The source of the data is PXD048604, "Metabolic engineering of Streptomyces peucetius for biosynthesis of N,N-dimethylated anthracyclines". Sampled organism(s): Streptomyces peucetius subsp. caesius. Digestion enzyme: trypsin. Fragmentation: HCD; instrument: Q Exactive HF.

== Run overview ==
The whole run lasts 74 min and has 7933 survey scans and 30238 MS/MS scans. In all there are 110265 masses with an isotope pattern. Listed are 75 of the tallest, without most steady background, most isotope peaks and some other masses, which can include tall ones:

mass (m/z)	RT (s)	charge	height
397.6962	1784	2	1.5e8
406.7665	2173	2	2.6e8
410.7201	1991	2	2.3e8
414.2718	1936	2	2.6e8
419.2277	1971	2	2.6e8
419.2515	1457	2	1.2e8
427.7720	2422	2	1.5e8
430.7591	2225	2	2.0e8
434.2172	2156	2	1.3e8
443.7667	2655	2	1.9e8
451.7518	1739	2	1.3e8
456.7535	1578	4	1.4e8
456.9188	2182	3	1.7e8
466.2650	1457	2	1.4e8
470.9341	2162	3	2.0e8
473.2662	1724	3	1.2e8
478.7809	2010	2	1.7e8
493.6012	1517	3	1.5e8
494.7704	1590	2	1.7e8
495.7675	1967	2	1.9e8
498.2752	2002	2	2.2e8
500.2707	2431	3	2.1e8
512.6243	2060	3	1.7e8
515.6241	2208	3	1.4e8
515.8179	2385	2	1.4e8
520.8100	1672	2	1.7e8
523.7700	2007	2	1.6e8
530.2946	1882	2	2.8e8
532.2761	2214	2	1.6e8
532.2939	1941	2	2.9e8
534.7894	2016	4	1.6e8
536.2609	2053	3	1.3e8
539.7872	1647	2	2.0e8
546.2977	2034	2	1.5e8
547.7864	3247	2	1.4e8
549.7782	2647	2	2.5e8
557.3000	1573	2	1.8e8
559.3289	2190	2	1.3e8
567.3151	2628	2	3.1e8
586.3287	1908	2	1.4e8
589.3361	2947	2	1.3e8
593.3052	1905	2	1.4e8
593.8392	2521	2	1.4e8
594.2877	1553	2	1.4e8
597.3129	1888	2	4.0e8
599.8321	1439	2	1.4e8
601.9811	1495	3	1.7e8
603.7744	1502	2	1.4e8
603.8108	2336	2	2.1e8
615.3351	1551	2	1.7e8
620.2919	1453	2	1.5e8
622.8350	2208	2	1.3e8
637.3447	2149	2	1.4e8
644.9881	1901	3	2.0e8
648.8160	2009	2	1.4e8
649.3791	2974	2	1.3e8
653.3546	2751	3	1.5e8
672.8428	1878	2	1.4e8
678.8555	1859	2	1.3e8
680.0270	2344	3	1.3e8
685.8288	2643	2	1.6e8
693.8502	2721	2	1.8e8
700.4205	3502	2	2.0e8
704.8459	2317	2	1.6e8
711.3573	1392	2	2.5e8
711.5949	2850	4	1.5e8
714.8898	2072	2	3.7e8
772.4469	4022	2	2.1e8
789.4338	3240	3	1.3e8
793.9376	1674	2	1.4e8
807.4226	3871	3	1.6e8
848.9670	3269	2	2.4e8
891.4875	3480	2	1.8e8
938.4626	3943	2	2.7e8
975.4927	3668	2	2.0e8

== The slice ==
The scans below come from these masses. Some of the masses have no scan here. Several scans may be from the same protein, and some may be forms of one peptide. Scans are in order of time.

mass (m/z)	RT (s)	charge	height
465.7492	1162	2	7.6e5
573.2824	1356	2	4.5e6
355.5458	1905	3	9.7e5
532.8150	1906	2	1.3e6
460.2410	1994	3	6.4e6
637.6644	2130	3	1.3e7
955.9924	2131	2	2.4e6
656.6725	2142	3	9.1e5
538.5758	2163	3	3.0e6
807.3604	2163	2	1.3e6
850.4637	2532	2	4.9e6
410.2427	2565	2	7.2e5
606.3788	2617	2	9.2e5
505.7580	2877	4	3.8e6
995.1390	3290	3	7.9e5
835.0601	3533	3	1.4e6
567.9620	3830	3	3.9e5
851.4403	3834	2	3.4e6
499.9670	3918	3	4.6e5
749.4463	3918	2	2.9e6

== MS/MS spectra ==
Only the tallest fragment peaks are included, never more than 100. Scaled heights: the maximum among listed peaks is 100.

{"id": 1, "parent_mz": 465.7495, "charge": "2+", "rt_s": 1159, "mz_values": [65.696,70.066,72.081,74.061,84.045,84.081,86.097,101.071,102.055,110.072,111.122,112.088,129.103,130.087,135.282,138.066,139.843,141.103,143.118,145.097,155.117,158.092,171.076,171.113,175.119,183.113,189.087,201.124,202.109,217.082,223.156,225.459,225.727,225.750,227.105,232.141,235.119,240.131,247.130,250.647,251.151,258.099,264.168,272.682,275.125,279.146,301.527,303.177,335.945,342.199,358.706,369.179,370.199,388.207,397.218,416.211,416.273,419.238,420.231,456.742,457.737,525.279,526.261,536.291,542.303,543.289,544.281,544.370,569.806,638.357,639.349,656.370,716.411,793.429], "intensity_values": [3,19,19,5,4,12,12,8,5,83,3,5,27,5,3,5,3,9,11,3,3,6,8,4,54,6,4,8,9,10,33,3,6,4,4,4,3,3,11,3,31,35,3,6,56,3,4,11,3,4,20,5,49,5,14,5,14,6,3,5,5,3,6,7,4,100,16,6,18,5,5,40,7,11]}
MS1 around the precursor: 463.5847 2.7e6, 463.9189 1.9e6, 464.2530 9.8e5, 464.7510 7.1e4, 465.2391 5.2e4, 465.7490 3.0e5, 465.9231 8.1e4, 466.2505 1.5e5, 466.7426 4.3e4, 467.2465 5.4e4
Leading candidate: HHLPGVDR
ID confidence: fairly high
Alternative assignments: HHLPDGVR (very low)
From: 3-methyl-2-oxobutanoate dehydrogenase (2-methylpropanoyl-transferring) (OGH68_18885, A0ABY6I8L4)
Annotation (top candidate): 70.066: Imm-P, 72.081: Imm-V, 86.097: Imm-L/I, 110.072: Imm-H, 112.088: Imm-R-NH3, 158.092: y1-NH3, 175.119: y1, 223.156: internal-HL-CO, 247.130: a2, 251.151: internal-HL, 275.125: b2, 369.179: internal-PGVD, 370.199: b3-H2O, 388.207: b3, 397.218: y7++, 456.742: precursor-H2O++, 525.279: y5-H2O, 526.261: y5-NH3, 543.289: y5, 638.357: y6-H2O, 639.349: y6-NH3, 656.370: y6, 793.429: y7

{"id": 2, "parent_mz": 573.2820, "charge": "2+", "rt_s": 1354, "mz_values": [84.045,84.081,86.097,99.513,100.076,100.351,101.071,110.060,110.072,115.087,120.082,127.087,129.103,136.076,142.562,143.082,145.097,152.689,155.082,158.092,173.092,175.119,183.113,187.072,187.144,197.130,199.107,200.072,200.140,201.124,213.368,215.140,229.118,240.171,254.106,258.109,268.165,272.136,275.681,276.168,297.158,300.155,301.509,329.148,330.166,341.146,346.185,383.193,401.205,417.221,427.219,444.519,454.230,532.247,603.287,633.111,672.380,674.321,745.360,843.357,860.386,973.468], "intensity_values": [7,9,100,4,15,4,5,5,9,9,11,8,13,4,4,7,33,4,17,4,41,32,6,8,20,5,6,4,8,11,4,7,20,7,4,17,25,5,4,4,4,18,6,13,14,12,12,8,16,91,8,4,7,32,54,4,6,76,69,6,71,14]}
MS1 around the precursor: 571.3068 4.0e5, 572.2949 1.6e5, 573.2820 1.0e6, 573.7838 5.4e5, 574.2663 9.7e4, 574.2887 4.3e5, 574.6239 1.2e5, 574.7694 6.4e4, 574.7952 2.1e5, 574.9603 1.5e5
Leading candidate: ATLDAAADAGNR
ID confidence: high
Alternative assignments: nothing close
From: PIG-L family deacetylase (OGH68_34445, A0ABY6IGB4)
Annotation: 86.097: Imm-L/I, 115.087: internal-AA-CO, 143.082: internal-AA, 145.097: a2, 155.082: b2-H2O, 158.092: y1-NH3, 173.092: b2, 175.119: y1, 187.072: internal-DA, 187.144: internal-TL-CO, 197.130: internal-TL-H2O, 201.124: internal-LD-CO, 215.140: internal-TL, 229.118: internal-LD, 258.109: internal-DAA, 268.165: b3-H2O, 272.136: y2-NH3, 300.155: internal-LDA, 329.148: y7-NH3++, 330.166: internal-TLD, 346.185: y3, 383.193: b4-H2O, 401.205: b4, 417.221: y4, 454.230: b5-H2O, 532.247: y5, 603.287: y6, 674.321: y7, 745.360: y8, 843.357: y9-NH3, 860.386: y9, 973.468: y10

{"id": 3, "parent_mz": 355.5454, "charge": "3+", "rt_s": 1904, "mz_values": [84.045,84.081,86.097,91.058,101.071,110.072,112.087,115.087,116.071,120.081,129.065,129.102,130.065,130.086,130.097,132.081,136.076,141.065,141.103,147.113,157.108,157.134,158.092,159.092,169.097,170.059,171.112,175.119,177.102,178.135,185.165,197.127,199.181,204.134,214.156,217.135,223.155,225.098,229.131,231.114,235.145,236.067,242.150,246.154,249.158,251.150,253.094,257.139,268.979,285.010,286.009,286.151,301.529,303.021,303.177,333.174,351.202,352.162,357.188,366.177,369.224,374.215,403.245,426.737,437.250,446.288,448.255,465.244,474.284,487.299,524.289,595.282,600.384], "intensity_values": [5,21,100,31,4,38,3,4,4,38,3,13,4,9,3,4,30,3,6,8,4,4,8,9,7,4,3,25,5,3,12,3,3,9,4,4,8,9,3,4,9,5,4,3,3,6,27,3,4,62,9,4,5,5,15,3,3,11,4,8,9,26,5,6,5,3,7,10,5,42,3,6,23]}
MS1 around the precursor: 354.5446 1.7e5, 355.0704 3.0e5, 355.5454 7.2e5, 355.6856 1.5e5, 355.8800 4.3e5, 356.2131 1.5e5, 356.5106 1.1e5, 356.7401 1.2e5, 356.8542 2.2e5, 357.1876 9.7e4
Leading candidate: LVDHILAGAR
ID confidence: high
Alternative assignments: nothing close
From: Carminomycin 4-O-methyltransferase DnrK (dnrK, Q06528)
Annotation: 86.097: Imm-L/I, 101.071: internal-AG-CO, 110.072: Imm-H, 112.087: Imm-R-NH3, 129.065: internal-AG, 157.108: y1-H2O, 158.092: y1-NH3, 175.119: y1, 185.165: a2, 223.155: internal-HI-CO, 225.098: internal-DH-CO, 229.131: y2-NH3, 242.150: internal-LAG, 246.154: y2, 251.150: internal-HI, 253.094: internal-DH, 286.151: y3-NH3, 303.177: y3, 352.162: internal-VDH, 357.188: y4-NH3, 366.177: internal-DHI, 369.224: y7++, 374.215: y4, 426.737: y8++, 437.250: a4, 465.244: b4, 487.299: y5, 600.384: y6

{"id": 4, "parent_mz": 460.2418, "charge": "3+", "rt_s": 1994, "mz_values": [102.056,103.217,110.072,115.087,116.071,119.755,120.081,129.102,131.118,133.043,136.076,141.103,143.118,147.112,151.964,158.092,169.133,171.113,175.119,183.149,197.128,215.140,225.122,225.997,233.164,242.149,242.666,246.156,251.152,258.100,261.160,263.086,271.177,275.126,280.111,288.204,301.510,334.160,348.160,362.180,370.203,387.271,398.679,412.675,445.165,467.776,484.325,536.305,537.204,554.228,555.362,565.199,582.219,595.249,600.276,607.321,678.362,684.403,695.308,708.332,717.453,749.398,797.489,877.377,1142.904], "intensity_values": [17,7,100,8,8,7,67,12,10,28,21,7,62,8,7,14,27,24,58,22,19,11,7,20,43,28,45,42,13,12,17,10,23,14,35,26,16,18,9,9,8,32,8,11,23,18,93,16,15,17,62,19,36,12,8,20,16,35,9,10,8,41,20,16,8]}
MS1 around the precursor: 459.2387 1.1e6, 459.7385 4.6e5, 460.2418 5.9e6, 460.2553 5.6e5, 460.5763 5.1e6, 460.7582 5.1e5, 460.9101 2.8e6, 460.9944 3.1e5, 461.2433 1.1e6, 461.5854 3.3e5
Leading candidate: C(+57.02)FHHLEAPVLR
ID confidence: high
Alternative assignments: nothing close
From: 3-methyl-2-oxobutanoate dehydrogenase (2-methylpropanoyl-transferring) (OGH68_18885, A0ABY6I8L4)
Annotation: 102.056: Imm-E, 110.072: Imm-H, 120.081: Imm-F, 133.043: a1, 158.092: y1-NH3, 169.133: internal-PV-CO, 175.119: y1, 197.128: internal-PV, 242.666: y4++, 251.152: internal-HL, 271.177: y2-NH3, 275.126: internal-HH, 280.111: a2, 288.204: y2, 348.160: b5++, 387.271: y3, 412.675: b6++, 445.165: b3, 467.776: y8++, 484.325: y4, 536.305: y9++, 554.228: a4, 555.362: y5, 582.219: b4, 684.403: y6, 695.308: b5, 797.489: y7, 877.377: b7-H2O

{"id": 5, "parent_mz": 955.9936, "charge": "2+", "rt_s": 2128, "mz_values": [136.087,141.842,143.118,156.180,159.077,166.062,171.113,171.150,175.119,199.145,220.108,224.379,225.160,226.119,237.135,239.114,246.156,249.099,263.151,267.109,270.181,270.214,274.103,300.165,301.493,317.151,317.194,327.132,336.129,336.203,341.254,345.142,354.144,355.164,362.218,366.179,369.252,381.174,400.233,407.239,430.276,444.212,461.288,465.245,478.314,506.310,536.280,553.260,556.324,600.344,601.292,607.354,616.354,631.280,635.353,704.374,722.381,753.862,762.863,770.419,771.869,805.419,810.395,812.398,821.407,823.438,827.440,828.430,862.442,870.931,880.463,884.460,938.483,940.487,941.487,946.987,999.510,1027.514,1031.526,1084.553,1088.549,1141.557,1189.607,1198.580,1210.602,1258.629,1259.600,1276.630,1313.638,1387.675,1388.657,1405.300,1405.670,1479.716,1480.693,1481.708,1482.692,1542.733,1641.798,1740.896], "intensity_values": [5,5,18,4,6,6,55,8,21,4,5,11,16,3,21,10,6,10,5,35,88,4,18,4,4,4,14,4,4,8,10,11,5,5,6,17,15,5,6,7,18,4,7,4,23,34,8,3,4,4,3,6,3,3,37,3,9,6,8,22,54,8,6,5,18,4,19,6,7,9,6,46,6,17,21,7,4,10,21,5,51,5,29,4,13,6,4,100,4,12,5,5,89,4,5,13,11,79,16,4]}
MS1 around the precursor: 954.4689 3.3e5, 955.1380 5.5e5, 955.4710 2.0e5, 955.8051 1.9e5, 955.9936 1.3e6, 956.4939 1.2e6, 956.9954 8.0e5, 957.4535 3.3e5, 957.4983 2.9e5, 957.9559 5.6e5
Leading candidate: AVVVHESTGFGGPGGEIAAR
ID confidence: high
Alternative assignments: nothing close
From: 3-methyl-2-oxobutanoate dehydrogenase (2-methylpropanoyl-transferring) (OGH68_18885, A0ABY6I8L4)
Annotation: 143.118: a2, 159.077: internal-TG, 171.113: b2, 171.150: internal-VV-CO, 175.119: y1, 199.145: internal-VV, 237.135: internal-VH, 239.114: internal-HE-CO, 246.156: y2, 249.099: internal-HE-H2O, 267.109: internal-HE, 270.181: b3, 300.165: y3-NH3, 317.194: y3, 336.129: internal-HES-H2O, 336.203: internal-VVH, 341.254: a4, 354.144: internal-HES, 366.179: internal-VHE, 369.252: b4, 430.276: y4, 465.245: internal-VVHE, 478.314: a5, 506.310: b5, 607.354: a6, 635.353: b6, 704.374: b7-H2O, 722.381: b7, 762.863: y16-H2O++, 770.419: y8, 771.869: y16++, 805.419: b8-H2O, 812.398: y17-H2O++, 821.407: y17++, 823.438: b8, 827.440: y9, 862.442: b9-H2O, 870.931: y18++, 880.463: b9, 884.460: y10, 946.987: precursor-H2O++, 1027.514: b10, 1031.526: y11, 1084.553: b11, 1088.549: y12, 1141.557: b12, 1189.607: y13, 1258.629: y14-H2O, 1259.600: y14-NH3, 1276.630: y14, 1387.675: y15-H2O, 1388.657: y15-NH3, 1405.670: y15, 1481.708: b16, 1542.733: y16, 1641.798: y17

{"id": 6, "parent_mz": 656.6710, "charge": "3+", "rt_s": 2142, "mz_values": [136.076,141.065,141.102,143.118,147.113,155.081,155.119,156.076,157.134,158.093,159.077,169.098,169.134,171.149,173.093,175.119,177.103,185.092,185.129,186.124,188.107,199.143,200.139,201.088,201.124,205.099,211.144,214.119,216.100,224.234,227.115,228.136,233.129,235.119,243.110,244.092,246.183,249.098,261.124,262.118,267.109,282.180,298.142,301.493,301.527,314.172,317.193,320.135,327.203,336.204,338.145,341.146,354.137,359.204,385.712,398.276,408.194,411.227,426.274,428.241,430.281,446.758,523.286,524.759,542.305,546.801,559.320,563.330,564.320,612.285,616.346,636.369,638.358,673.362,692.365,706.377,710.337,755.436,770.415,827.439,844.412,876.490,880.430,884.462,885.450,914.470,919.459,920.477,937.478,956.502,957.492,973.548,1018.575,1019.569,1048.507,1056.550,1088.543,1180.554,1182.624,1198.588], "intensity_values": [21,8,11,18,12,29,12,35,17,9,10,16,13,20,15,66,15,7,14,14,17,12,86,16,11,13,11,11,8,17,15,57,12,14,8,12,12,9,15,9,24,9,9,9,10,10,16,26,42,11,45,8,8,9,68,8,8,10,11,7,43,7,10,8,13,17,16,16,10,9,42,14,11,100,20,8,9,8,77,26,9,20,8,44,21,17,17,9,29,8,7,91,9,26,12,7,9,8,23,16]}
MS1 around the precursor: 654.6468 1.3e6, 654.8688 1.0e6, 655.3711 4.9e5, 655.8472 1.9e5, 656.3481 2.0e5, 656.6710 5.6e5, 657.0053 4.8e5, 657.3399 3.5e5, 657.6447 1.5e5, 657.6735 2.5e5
Relative to scan 5, the neutral mass is about 57.02 Da heavier. Shared peaks include scan 5's y1, y3, y4, y8, y9, y10 and y12. Moved by the same mass: scan 5's b2 to 228.136, b3 to 327.203, b4 to 426.274, b5 to 563.330, b6 to 692.365.
Leading candidate: (+57.02)-AVVVHESTGFGGPGGEIAAR
ID confidence: fairly high
Alternative assignments: nothing close
From: 3-methyl-2-oxobutanoate dehydrogenase (2-methylpropanoyl-transferring) (OGH68_18885, A0ABY6I8L4)
Annotation: 141.065: internal-TG-H2O, 155.081: internal-GP, 157.134: internal-IA-CO, 158.093: y1-NH3, 159.077: internal-TG, 171.149: internal-VV-CO, 175.119: y1, 177.103: internal-GF-CO, 185.129: internal-IA, 199.143: internal-VV, 200.139: a2, 205.099: internal-GF, 228.136: b2, 244.092: internal-GGE, 249.098: internal-HE-H2O, 262.118: internal-GFG, 267.109: internal-HE, 314.172: internal-EIA, 317.193: y3, 327.203: b3, 336.204: internal-VVH, 341.146: internal-PGGE, 385.712: y8++, 398.276: a4, 426.274: b4, 430.281: y4, 559.320: y5, 563.330: b5, 616.346: y6, 673.362: y7, 692.365: b6, 770.415: y8, 827.439: y9, 884.462: y10, 919.459: b9-H2O, 920.477: y19++, 937.478: b9, 1088.543: y12, 1198.588: b12

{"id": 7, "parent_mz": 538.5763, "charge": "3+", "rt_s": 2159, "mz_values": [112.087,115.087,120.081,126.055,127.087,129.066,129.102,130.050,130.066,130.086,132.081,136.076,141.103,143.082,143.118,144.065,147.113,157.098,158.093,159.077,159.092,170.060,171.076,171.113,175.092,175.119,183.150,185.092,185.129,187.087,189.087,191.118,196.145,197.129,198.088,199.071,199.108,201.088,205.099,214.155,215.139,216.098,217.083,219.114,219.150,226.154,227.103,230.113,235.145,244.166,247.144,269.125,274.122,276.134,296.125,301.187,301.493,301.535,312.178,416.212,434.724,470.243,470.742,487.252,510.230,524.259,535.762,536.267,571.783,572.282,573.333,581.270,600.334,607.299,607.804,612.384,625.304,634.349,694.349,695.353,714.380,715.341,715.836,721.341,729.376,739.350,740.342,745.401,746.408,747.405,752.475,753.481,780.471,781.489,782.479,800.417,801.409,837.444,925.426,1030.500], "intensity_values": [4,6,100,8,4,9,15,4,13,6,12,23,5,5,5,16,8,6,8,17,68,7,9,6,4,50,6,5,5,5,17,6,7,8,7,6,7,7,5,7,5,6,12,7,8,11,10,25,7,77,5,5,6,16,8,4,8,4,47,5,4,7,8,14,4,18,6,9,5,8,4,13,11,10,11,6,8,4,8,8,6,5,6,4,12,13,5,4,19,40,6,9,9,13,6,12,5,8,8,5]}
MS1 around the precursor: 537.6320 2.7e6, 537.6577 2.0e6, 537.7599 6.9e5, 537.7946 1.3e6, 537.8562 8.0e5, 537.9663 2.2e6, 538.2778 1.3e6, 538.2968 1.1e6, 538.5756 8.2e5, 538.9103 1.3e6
Leading candidate: DTWGGTAWNTPDHR
ID confidence: high
Alternative assignments: nothing close
From: PIG-L family deacetylase (OGH68_34445, A0ABY6IGB4)
Annotation: 112.087: Imm-R-NH3, 158.093: y1-NH3, 159.092: Imm-W, 175.119: y1, 189.087: a2, 198.088: internal-GGT-H2O, 199.071: b2-H2O, 205.099: y3-H2O++, 216.098: internal-GGT, 217.083: b2, 230.113: internal-GTA, 312.178: y2, 524.259: y4, 607.299: y5-H2O, 625.304: y5, 721.341: y6-H2O, 739.350: y6, 925.426: y7
Likely co-fragmented peptide: RQLTIPAHLAYGDR, 3+, precursor 537.63. Ions: 510.230: y4, 581.270: y5, 612.384: b5, 694.349: y6, 780.471: b7

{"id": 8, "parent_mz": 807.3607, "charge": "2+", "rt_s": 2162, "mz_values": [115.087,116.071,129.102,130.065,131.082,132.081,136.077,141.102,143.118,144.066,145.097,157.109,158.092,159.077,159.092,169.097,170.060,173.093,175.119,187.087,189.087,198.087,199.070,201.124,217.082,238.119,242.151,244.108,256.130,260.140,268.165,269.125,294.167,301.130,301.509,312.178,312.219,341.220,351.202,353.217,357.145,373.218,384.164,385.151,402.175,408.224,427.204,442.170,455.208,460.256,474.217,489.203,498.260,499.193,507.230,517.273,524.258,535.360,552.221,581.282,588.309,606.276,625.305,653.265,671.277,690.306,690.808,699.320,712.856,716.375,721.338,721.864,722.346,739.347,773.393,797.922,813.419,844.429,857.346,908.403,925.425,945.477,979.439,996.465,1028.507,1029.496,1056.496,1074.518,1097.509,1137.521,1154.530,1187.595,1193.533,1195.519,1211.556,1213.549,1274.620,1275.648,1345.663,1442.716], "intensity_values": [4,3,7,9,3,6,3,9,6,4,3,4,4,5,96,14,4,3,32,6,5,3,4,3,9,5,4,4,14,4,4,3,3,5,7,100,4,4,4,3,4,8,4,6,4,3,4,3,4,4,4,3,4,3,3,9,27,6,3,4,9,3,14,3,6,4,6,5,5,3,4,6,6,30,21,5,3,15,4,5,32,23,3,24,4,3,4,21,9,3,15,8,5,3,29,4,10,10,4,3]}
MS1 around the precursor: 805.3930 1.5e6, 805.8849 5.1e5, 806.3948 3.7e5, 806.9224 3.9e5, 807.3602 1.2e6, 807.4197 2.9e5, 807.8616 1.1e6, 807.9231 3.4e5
The same neutral mass as scan 7, at another charge and at about the same time. Recurring here: scan 7's b2, y1, y2, y4, y5, y6 and y7.
Leading candidate: DTWGGTAWNTPDHR
ID confidence: high
Alternative assignments: nothing close
From: PIG-L family deacetylase (OGH68_34445, A0ABY6IGB4)
Annotation: 131.082: internal-GT-CO, 145.097: internal-TA-CO, 157.109: y1-H2O, 158.092: y1-NH3, 159.077: internal-GT, 159.092: Imm-W, 173.093: internal-TA, 175.119: y1, 189.087: a2, 199.070: b2-H2O, 217.082: b2, 244.108: internal-WG, 294.167: y2-H2O, 301.130: internal-WN, 312.178: y2, 384.164: internal-WNT-H2O, 385.151: b3-H2O, 402.175: internal-WNT, 427.204: y3, 442.170: b4-H2O, 499.193: b5-H2O, 507.230: y4-NH3, 524.258: y4, 606.276: y11++, 625.305: y5, 671.277: b7-H2O, 690.808: y12-NH3++, 699.320: y12++, 721.338: y6-H2O, 739.347: y6, 908.403: y7-NH3, 925.425: y7, 979.439: y8-NH3, 996.465: y8, 1097.509: y9, 1154.530: y10, 1193.533: y11-H2O, 1211.556: y11
Likely co-fragmented peptide: GLPASLETAGQAGSPTR, 2+, precursor 806.92. Ions: 268.165: b3, 373.218: y3, 517.273: y5, 588.309: y6, 773.393: y8, 844.429: y9, 945.477: y10, 1074.518: y11, 1187.595: y12, 1345.663: y14, 1442.716: y15

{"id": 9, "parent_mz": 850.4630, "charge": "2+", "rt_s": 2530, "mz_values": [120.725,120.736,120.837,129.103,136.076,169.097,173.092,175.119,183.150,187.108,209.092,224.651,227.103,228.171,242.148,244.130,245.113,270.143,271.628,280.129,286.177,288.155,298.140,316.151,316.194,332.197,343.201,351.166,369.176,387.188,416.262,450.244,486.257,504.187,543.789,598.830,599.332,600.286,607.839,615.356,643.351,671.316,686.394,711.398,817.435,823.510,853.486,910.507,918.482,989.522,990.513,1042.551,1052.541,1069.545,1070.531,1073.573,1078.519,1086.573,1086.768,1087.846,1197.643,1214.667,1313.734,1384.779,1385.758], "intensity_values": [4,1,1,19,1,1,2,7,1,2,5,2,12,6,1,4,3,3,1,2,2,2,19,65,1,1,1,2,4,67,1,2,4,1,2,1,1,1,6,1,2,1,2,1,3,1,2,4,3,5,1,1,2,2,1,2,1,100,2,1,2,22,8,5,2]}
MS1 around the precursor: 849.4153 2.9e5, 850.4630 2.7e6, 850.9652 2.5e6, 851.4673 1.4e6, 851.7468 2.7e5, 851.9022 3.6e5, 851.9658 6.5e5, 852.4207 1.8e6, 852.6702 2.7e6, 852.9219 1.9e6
Leading candidate: (+42.01)-TTAAVKPATMAQALQR
ID confidence: high
Alternative assignments: nothing close
From: 3-methyl-2-oxobutanoate dehydrogenase (2-methylpropanoyl-transferring) (OGH68_18885, A0ABY6I8L4)
Annotation: 169.097: internal-PA, 173.092: internal-TA, 175.119: y1, 227.103: b2-H2O, 228.171: internal-VK, 242.148: internal-LQ, 244.130: internal-TAA, 245.113: b2, 270.143: internal-PAT, 288.155: a3, 298.140: b3-H2O, 316.151: b3, 343.201: internal-TAAV, 369.176: b4-H2O, 387.188: b4, 416.262: y3, 486.257: b5, 543.789: y10++, 598.830: y11-H2O++, 599.332: y11-H2O++ isotope, 600.286: internal-PATMAQ, 607.839: y11++, 615.356: y5, 686.394: y6, 711.398: b7, 817.435: y7, 918.482: y8, 989.522: y9, 1069.545: y10-NH3, 1086.573: y10, 1197.643: y11-NH3, 1214.667: y11, 1313.734: y12, 1384.779: y13

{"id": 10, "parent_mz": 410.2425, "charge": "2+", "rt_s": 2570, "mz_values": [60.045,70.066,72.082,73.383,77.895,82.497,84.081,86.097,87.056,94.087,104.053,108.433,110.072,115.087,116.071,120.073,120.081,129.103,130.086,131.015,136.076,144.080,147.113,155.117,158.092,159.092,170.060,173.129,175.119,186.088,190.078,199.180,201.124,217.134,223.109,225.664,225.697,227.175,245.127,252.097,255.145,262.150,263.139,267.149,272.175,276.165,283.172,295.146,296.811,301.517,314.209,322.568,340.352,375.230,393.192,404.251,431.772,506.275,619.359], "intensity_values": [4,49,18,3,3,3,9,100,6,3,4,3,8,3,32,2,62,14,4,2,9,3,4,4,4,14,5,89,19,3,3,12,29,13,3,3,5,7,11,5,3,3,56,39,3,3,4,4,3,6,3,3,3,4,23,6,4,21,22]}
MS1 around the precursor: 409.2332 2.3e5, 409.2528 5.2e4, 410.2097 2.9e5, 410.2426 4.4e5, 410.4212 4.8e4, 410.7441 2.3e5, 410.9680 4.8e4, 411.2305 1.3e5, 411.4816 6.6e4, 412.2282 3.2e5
Leading candidate: SLLLMSR
ID confidence: high
Alternative assignments: nothing close
Annotation: 60.045: a1, 86.097: Imm-L/I, 104.053: Imm-M, 158.092: y1-NH3, 173.129: a2, 175.119: y1, 199.180: internal-LL-CO, 201.124: b2, 227.175: internal-LL, 245.127: y2-NH3, 262.150: y2, 314.209: b3, 393.192: y3, 506.275: y4, 619.359: y5

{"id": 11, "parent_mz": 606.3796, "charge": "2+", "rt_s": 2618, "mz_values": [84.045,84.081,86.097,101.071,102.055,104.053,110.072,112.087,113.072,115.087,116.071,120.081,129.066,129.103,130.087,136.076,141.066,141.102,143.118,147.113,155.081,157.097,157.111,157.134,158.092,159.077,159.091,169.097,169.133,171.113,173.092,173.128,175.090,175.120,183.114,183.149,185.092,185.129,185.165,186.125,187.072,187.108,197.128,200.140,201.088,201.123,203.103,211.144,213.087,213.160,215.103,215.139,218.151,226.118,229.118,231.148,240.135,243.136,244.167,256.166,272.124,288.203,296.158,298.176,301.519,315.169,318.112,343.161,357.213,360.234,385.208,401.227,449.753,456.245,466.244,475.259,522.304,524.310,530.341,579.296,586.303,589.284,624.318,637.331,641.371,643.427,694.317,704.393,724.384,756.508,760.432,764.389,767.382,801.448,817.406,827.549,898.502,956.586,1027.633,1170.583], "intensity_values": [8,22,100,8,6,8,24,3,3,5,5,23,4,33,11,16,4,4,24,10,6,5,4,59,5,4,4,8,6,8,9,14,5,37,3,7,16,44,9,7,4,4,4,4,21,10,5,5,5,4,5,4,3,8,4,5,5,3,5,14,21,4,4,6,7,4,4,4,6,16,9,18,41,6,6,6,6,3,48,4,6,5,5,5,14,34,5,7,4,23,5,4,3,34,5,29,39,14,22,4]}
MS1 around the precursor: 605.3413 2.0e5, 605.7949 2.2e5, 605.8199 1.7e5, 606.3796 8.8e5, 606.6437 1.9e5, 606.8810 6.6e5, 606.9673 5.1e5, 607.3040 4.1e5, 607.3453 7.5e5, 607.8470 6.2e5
Leading candidate: not identified

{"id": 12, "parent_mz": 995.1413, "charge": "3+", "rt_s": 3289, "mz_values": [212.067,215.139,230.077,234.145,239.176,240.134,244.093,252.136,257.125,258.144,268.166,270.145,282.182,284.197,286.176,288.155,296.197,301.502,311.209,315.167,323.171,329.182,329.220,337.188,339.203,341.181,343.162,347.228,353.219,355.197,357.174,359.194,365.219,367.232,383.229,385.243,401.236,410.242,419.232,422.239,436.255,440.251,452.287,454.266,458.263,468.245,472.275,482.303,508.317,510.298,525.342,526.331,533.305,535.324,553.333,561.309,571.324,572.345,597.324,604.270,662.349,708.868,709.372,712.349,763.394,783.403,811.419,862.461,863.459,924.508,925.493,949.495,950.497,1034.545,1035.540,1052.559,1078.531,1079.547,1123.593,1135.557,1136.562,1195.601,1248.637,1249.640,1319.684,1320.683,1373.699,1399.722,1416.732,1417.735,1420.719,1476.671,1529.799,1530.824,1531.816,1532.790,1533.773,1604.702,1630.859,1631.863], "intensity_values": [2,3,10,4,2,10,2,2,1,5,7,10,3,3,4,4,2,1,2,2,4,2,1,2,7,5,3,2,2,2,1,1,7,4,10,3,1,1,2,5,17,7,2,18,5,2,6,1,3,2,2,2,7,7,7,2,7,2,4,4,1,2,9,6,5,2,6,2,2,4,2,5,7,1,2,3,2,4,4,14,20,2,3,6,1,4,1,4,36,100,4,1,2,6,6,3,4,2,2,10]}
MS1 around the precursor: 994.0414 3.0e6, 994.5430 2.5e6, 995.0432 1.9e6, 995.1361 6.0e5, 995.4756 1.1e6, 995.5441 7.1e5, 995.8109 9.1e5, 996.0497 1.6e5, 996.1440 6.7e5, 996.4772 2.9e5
Leading candidate: DNINFLYAHSDEGQQQAQLVDSYISK
ID confidence: fairly high
Alternative assignments: nothing close
Annotation: 212.067: b2-H2O, 230.077: b2, 234.145: y2, 315.167: a3, 329.220: y3-H2O, 343.162: b3, 347.228: y3, 510.298: y4, 597.324: y5, 604.270: b5, 712.349: y6, 811.419: y7, 924.508: y8, 1034.545: y9-H2O, 1035.540: y9-NH3, 1052.559: y9, 1123.593: y10, 1604.702: b14
Likely co-fragmented peptide: AVSVTLPALGESVTEGTVTR, 2+, precursor 994.04. Ions: 258.144: b3, 458.263: b5, 533.305: y5, 662.349: y6, 763.394: y7, 862.461: y8, 949.495: y9, 1078.531: y10, 1135.557: y11, 1248.637: y12, 1319.684: y13, 1416.732: y14, 1630.859: y16

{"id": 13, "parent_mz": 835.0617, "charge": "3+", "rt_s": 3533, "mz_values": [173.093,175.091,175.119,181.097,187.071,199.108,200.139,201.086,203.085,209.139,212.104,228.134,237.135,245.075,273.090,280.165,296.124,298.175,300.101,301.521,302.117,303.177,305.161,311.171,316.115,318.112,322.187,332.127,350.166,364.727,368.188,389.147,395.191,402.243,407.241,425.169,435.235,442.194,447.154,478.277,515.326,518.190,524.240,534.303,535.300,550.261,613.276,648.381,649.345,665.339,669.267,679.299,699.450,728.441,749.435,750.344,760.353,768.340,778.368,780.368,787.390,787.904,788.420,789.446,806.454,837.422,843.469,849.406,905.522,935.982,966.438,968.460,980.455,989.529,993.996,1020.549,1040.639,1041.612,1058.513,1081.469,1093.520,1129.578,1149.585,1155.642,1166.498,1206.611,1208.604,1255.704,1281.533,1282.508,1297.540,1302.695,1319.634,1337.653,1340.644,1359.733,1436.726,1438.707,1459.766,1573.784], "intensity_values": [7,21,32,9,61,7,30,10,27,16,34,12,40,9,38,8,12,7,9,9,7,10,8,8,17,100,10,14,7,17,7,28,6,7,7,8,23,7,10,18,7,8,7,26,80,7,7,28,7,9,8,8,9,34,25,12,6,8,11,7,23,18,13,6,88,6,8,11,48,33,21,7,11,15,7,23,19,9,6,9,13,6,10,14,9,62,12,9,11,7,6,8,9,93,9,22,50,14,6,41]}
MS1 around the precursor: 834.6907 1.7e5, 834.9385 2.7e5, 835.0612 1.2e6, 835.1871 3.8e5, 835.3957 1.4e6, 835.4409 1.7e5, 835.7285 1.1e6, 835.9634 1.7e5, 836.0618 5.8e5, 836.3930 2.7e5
Leading candidate: DAMAEDPTVHVMGEDVGTLGGVFR
ID confidence: high
Alternative assignments: nothing close
From: 3-methyl-2-oxobutanoate dehydrogenase (2-methylpropanoyl-transferring) (OGH68_18885, A0ABY6I8L4)
Annotation: 173.093: internal-AE-CO, 175.091: internal-AM-CO, 175.119: y1, 181.097: internal-PT-H2O, 187.071: b2, 199.108: internal-PT, 201.086: internal-AE, 203.085: internal-AM, 209.139: internal-VH-CO, 228.134: internal-LGG, 237.135: internal-VH, 245.075: internal-ED, 280.165: internal-PTV-H2O, 298.175: internal-PTV, 300.101: b3-H2O, 305.161: y2-NH3, 316.115: internal-AED, 318.112: b3, 322.187: y2, 332.127: internal-MAE, 389.147: b4, 435.235: internal-PTVH, 447.154: internal-MAED, 478.277: y4, 518.190: b5, 534.303: internal-PTVHV, 535.300: y5, 648.381: y6, 749.435: y7, 787.390: y15++, 806.454: y8, 905.522: y9, 935.982: y18++, 1020.549: y10, 1093.520: y21++, 1149.585: y11, 1166.498: b11, 1206.611: y12, 1297.540: b12, 1319.634: y13-H2O, 1337.653: y13, 1436.726: y14, 1573.784: y15

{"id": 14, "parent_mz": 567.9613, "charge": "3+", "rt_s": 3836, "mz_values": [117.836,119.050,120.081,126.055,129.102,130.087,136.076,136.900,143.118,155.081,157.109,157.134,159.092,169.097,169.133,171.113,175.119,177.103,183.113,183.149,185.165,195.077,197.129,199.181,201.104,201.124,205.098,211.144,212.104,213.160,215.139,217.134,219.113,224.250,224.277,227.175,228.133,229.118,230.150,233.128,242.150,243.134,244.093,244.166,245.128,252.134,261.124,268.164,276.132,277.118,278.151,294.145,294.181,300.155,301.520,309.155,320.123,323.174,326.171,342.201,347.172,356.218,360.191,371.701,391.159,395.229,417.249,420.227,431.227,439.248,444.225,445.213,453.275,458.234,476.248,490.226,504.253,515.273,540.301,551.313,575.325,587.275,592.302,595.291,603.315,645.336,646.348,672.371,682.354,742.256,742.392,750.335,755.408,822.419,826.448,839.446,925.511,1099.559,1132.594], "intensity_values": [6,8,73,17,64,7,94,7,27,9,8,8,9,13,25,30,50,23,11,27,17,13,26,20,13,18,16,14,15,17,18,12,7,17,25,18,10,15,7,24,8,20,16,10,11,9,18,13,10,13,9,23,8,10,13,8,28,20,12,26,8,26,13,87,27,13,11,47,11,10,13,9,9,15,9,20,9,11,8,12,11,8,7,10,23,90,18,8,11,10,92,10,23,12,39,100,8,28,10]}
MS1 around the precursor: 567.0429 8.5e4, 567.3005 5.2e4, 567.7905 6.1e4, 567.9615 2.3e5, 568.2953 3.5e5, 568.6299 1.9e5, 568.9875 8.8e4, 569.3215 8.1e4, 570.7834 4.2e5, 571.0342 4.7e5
Leading candidate: VAGFDIPYPPPMLER
ID confidence: high
Alternative assignments: nothing close
From: 3-methyl-2-oxobutanoate dehydrogenase (2-methylpropanoyl-transferring) (OGH68_18885, A0ABY6I8L4)
Annotation: 120.081: Imm-F, 136.076: Imm-Y, 143.118: a2, 157.109: y1-H2O, 171.113: b2, 175.119: y1, 177.103: internal-GF-CO, 183.149: internal-IP-CO, 201.124: internal-DI-CO, 205.098: internal-GF, 211.144: internal-IP, 215.139: internal-LE-CO, 228.133: b3, 229.118: internal-DI, 233.128: internal-PY-CO, 243.134: internal-LE, 261.124: internal-PY, 320.123: internal-GFD, 323.174: y5++, 326.171: internal-DIP, 371.701: y6++, 391.159: internal-AGFD, 417.249: y3, 420.227: y7++, 490.226: b5, 603.315: b6, 645.336: y5, 682.354: b7-H2O, 742.392: y6, 822.419: y7-NH3, 839.446: y7, 1099.559: y9

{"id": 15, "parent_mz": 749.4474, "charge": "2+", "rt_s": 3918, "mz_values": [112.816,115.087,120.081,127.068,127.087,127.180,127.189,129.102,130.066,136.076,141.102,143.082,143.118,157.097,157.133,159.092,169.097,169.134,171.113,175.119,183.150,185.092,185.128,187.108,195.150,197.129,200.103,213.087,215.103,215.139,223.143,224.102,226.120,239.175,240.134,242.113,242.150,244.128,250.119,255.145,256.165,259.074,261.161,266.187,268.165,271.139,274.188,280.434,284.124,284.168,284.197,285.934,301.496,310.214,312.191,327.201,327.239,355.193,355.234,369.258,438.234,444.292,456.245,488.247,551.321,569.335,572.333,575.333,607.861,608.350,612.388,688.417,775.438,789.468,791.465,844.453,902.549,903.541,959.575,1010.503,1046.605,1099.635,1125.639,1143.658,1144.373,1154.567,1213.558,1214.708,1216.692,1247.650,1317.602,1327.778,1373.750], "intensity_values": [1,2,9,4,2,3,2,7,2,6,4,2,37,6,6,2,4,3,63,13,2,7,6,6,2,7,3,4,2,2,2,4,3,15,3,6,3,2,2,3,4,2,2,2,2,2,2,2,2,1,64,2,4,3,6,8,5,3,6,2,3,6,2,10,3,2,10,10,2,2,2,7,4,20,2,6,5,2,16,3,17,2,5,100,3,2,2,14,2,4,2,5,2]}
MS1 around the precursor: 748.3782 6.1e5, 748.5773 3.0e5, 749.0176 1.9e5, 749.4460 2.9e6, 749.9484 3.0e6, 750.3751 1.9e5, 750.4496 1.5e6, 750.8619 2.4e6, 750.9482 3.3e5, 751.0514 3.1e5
Leading candidate: AVLAPSGLTLMGLVR
ID confidence: high
Alternative assignments: nothing close
From: DinB family protein (OGH68_05365, A0ABY6I4M1)
Annotation: 141.102: internal-AP-CO, 143.118: a2, 157.097: internal-PS-CO, 157.133: internal-LA-CO, 169.097: internal-AP, 171.113: b2, 175.119: y1, 185.092: internal-PS, 185.128: internal-LA, 197.129: internal-LT-H2O, 215.139: internal-LT, 224.102: internal-PSG-H2O, 242.113: internal-PSG, 266.187: b3-H2O, 274.188: y2, 284.197: b3, 327.239: a4, 355.234: b4, 444.292: y4, 456.245: internal-PSGLT, 572.333: y11++, 575.333: y5, 688.417: y6, 789.468: y7, 902.549: y8, 959.575: y9, 1046.605: y10, 1125.639: y11-H2O, 1143.658: y11, 1327.778: y13

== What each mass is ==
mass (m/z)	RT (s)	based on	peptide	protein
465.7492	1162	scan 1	HHLPGVDR	3-methyl-2-oxobutanoate dehydrogenase (2-methylpropanoyl-transferring) (A0ABY6I8L4)
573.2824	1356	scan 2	ATLDAAADAGNR	PIG-L family deacetylase (A0ABY6IGB4)
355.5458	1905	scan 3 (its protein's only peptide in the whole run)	LVDHILAGAR	dnrK (rests on one peptide)
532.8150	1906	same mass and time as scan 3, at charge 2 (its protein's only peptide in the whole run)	LVDHILAGAR	dnrK (rests on one peptide)
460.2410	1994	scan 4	C(+57.02)FHHLEAPVLR	3-methyl-2-oxobutanoate dehydrogenase (2-methylpropanoyl-transferring) (A0ABY6I8L4)
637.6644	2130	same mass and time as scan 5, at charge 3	AVVVHESTGFGGPGGEIAAR	3-methyl-2-oxobutanoate dehydrogenase (2-methylpropanoyl-transferring) (A0ABY6I8L4)
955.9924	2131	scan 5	AVVVHESTGFGGPGGEIAAR	3-methyl-2-oxobutanoate dehydrogenase (2-methylpropanoyl-transferring) (A0ABY6I8L4)
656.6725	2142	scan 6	(+57.02)-AVVVHESTGFGGPGGEIAAR	3-methyl-2-oxobutanoate dehydrogenase (2-methylpropanoyl-transferring) (A0ABY6I8L4)
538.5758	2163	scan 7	DTWGGTAWNTPDHR	PIG-L family deacetylase (A0ABY6IGB4)
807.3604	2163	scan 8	DTWGGTAWNTPDHR	PIG-L family deacetylase (A0ABY6IGB4)
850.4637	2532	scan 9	(+42.01)-TTAAVKPATMAQALQR	3-methyl-2-oxobutanoate dehydrogenase (2-methylpropanoyl-transferring) (A0ABY6I8L4)
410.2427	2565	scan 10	SLLLMSR	-
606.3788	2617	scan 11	unknown	-
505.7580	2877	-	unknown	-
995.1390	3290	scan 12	DNINFLYAHSDEGQQQAQLVDSYISK	-
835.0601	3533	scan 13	DAMAEDPTVHVMGEDVGTLGGVFR	3-methyl-2-oxobutanoate dehydrogenase (2-methylpropanoyl-transferring) (A0ABY6I8L4)
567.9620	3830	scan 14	VAGFDIPYPPPMLER	3-methyl-2-oxobutanoate dehydrogenase (2-methylpropanoyl-transferring) (A0ABY6I8L4)
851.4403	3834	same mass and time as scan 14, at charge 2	VAGFDIPYPPPMLER	3-methyl-2-oxobutanoate dehydrogenase (2-methylpropanoyl-transferring) (A0ABY6I8L4)
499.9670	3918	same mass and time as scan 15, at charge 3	AVLAPSGLTLMGLVR	DinB family protein (A0ABY6I4M1)
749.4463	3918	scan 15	AVLAPSGLTLMGLVR	DinB family protein (A0ABY6I4M1)

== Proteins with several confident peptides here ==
- Scans 1, 4, 5, 6, 9, 13 and 14: 6 peptides of 3-methyl-2-oxobutanoate dehydrogenase (2-methylpropanoyl-transferring) (OGH68_18885, A0ABY6I8L4). These scans cover residues 2-17, 21-44, 263-282 and 287-320 of its 334 residues.
- Scans 2, 7 and 8: 2 peptides of PIG-L family deacetylase (OGH68_34445, A0ABY6IGB4). These scans cover residues 126-139 and 144-155 of its 248 residues.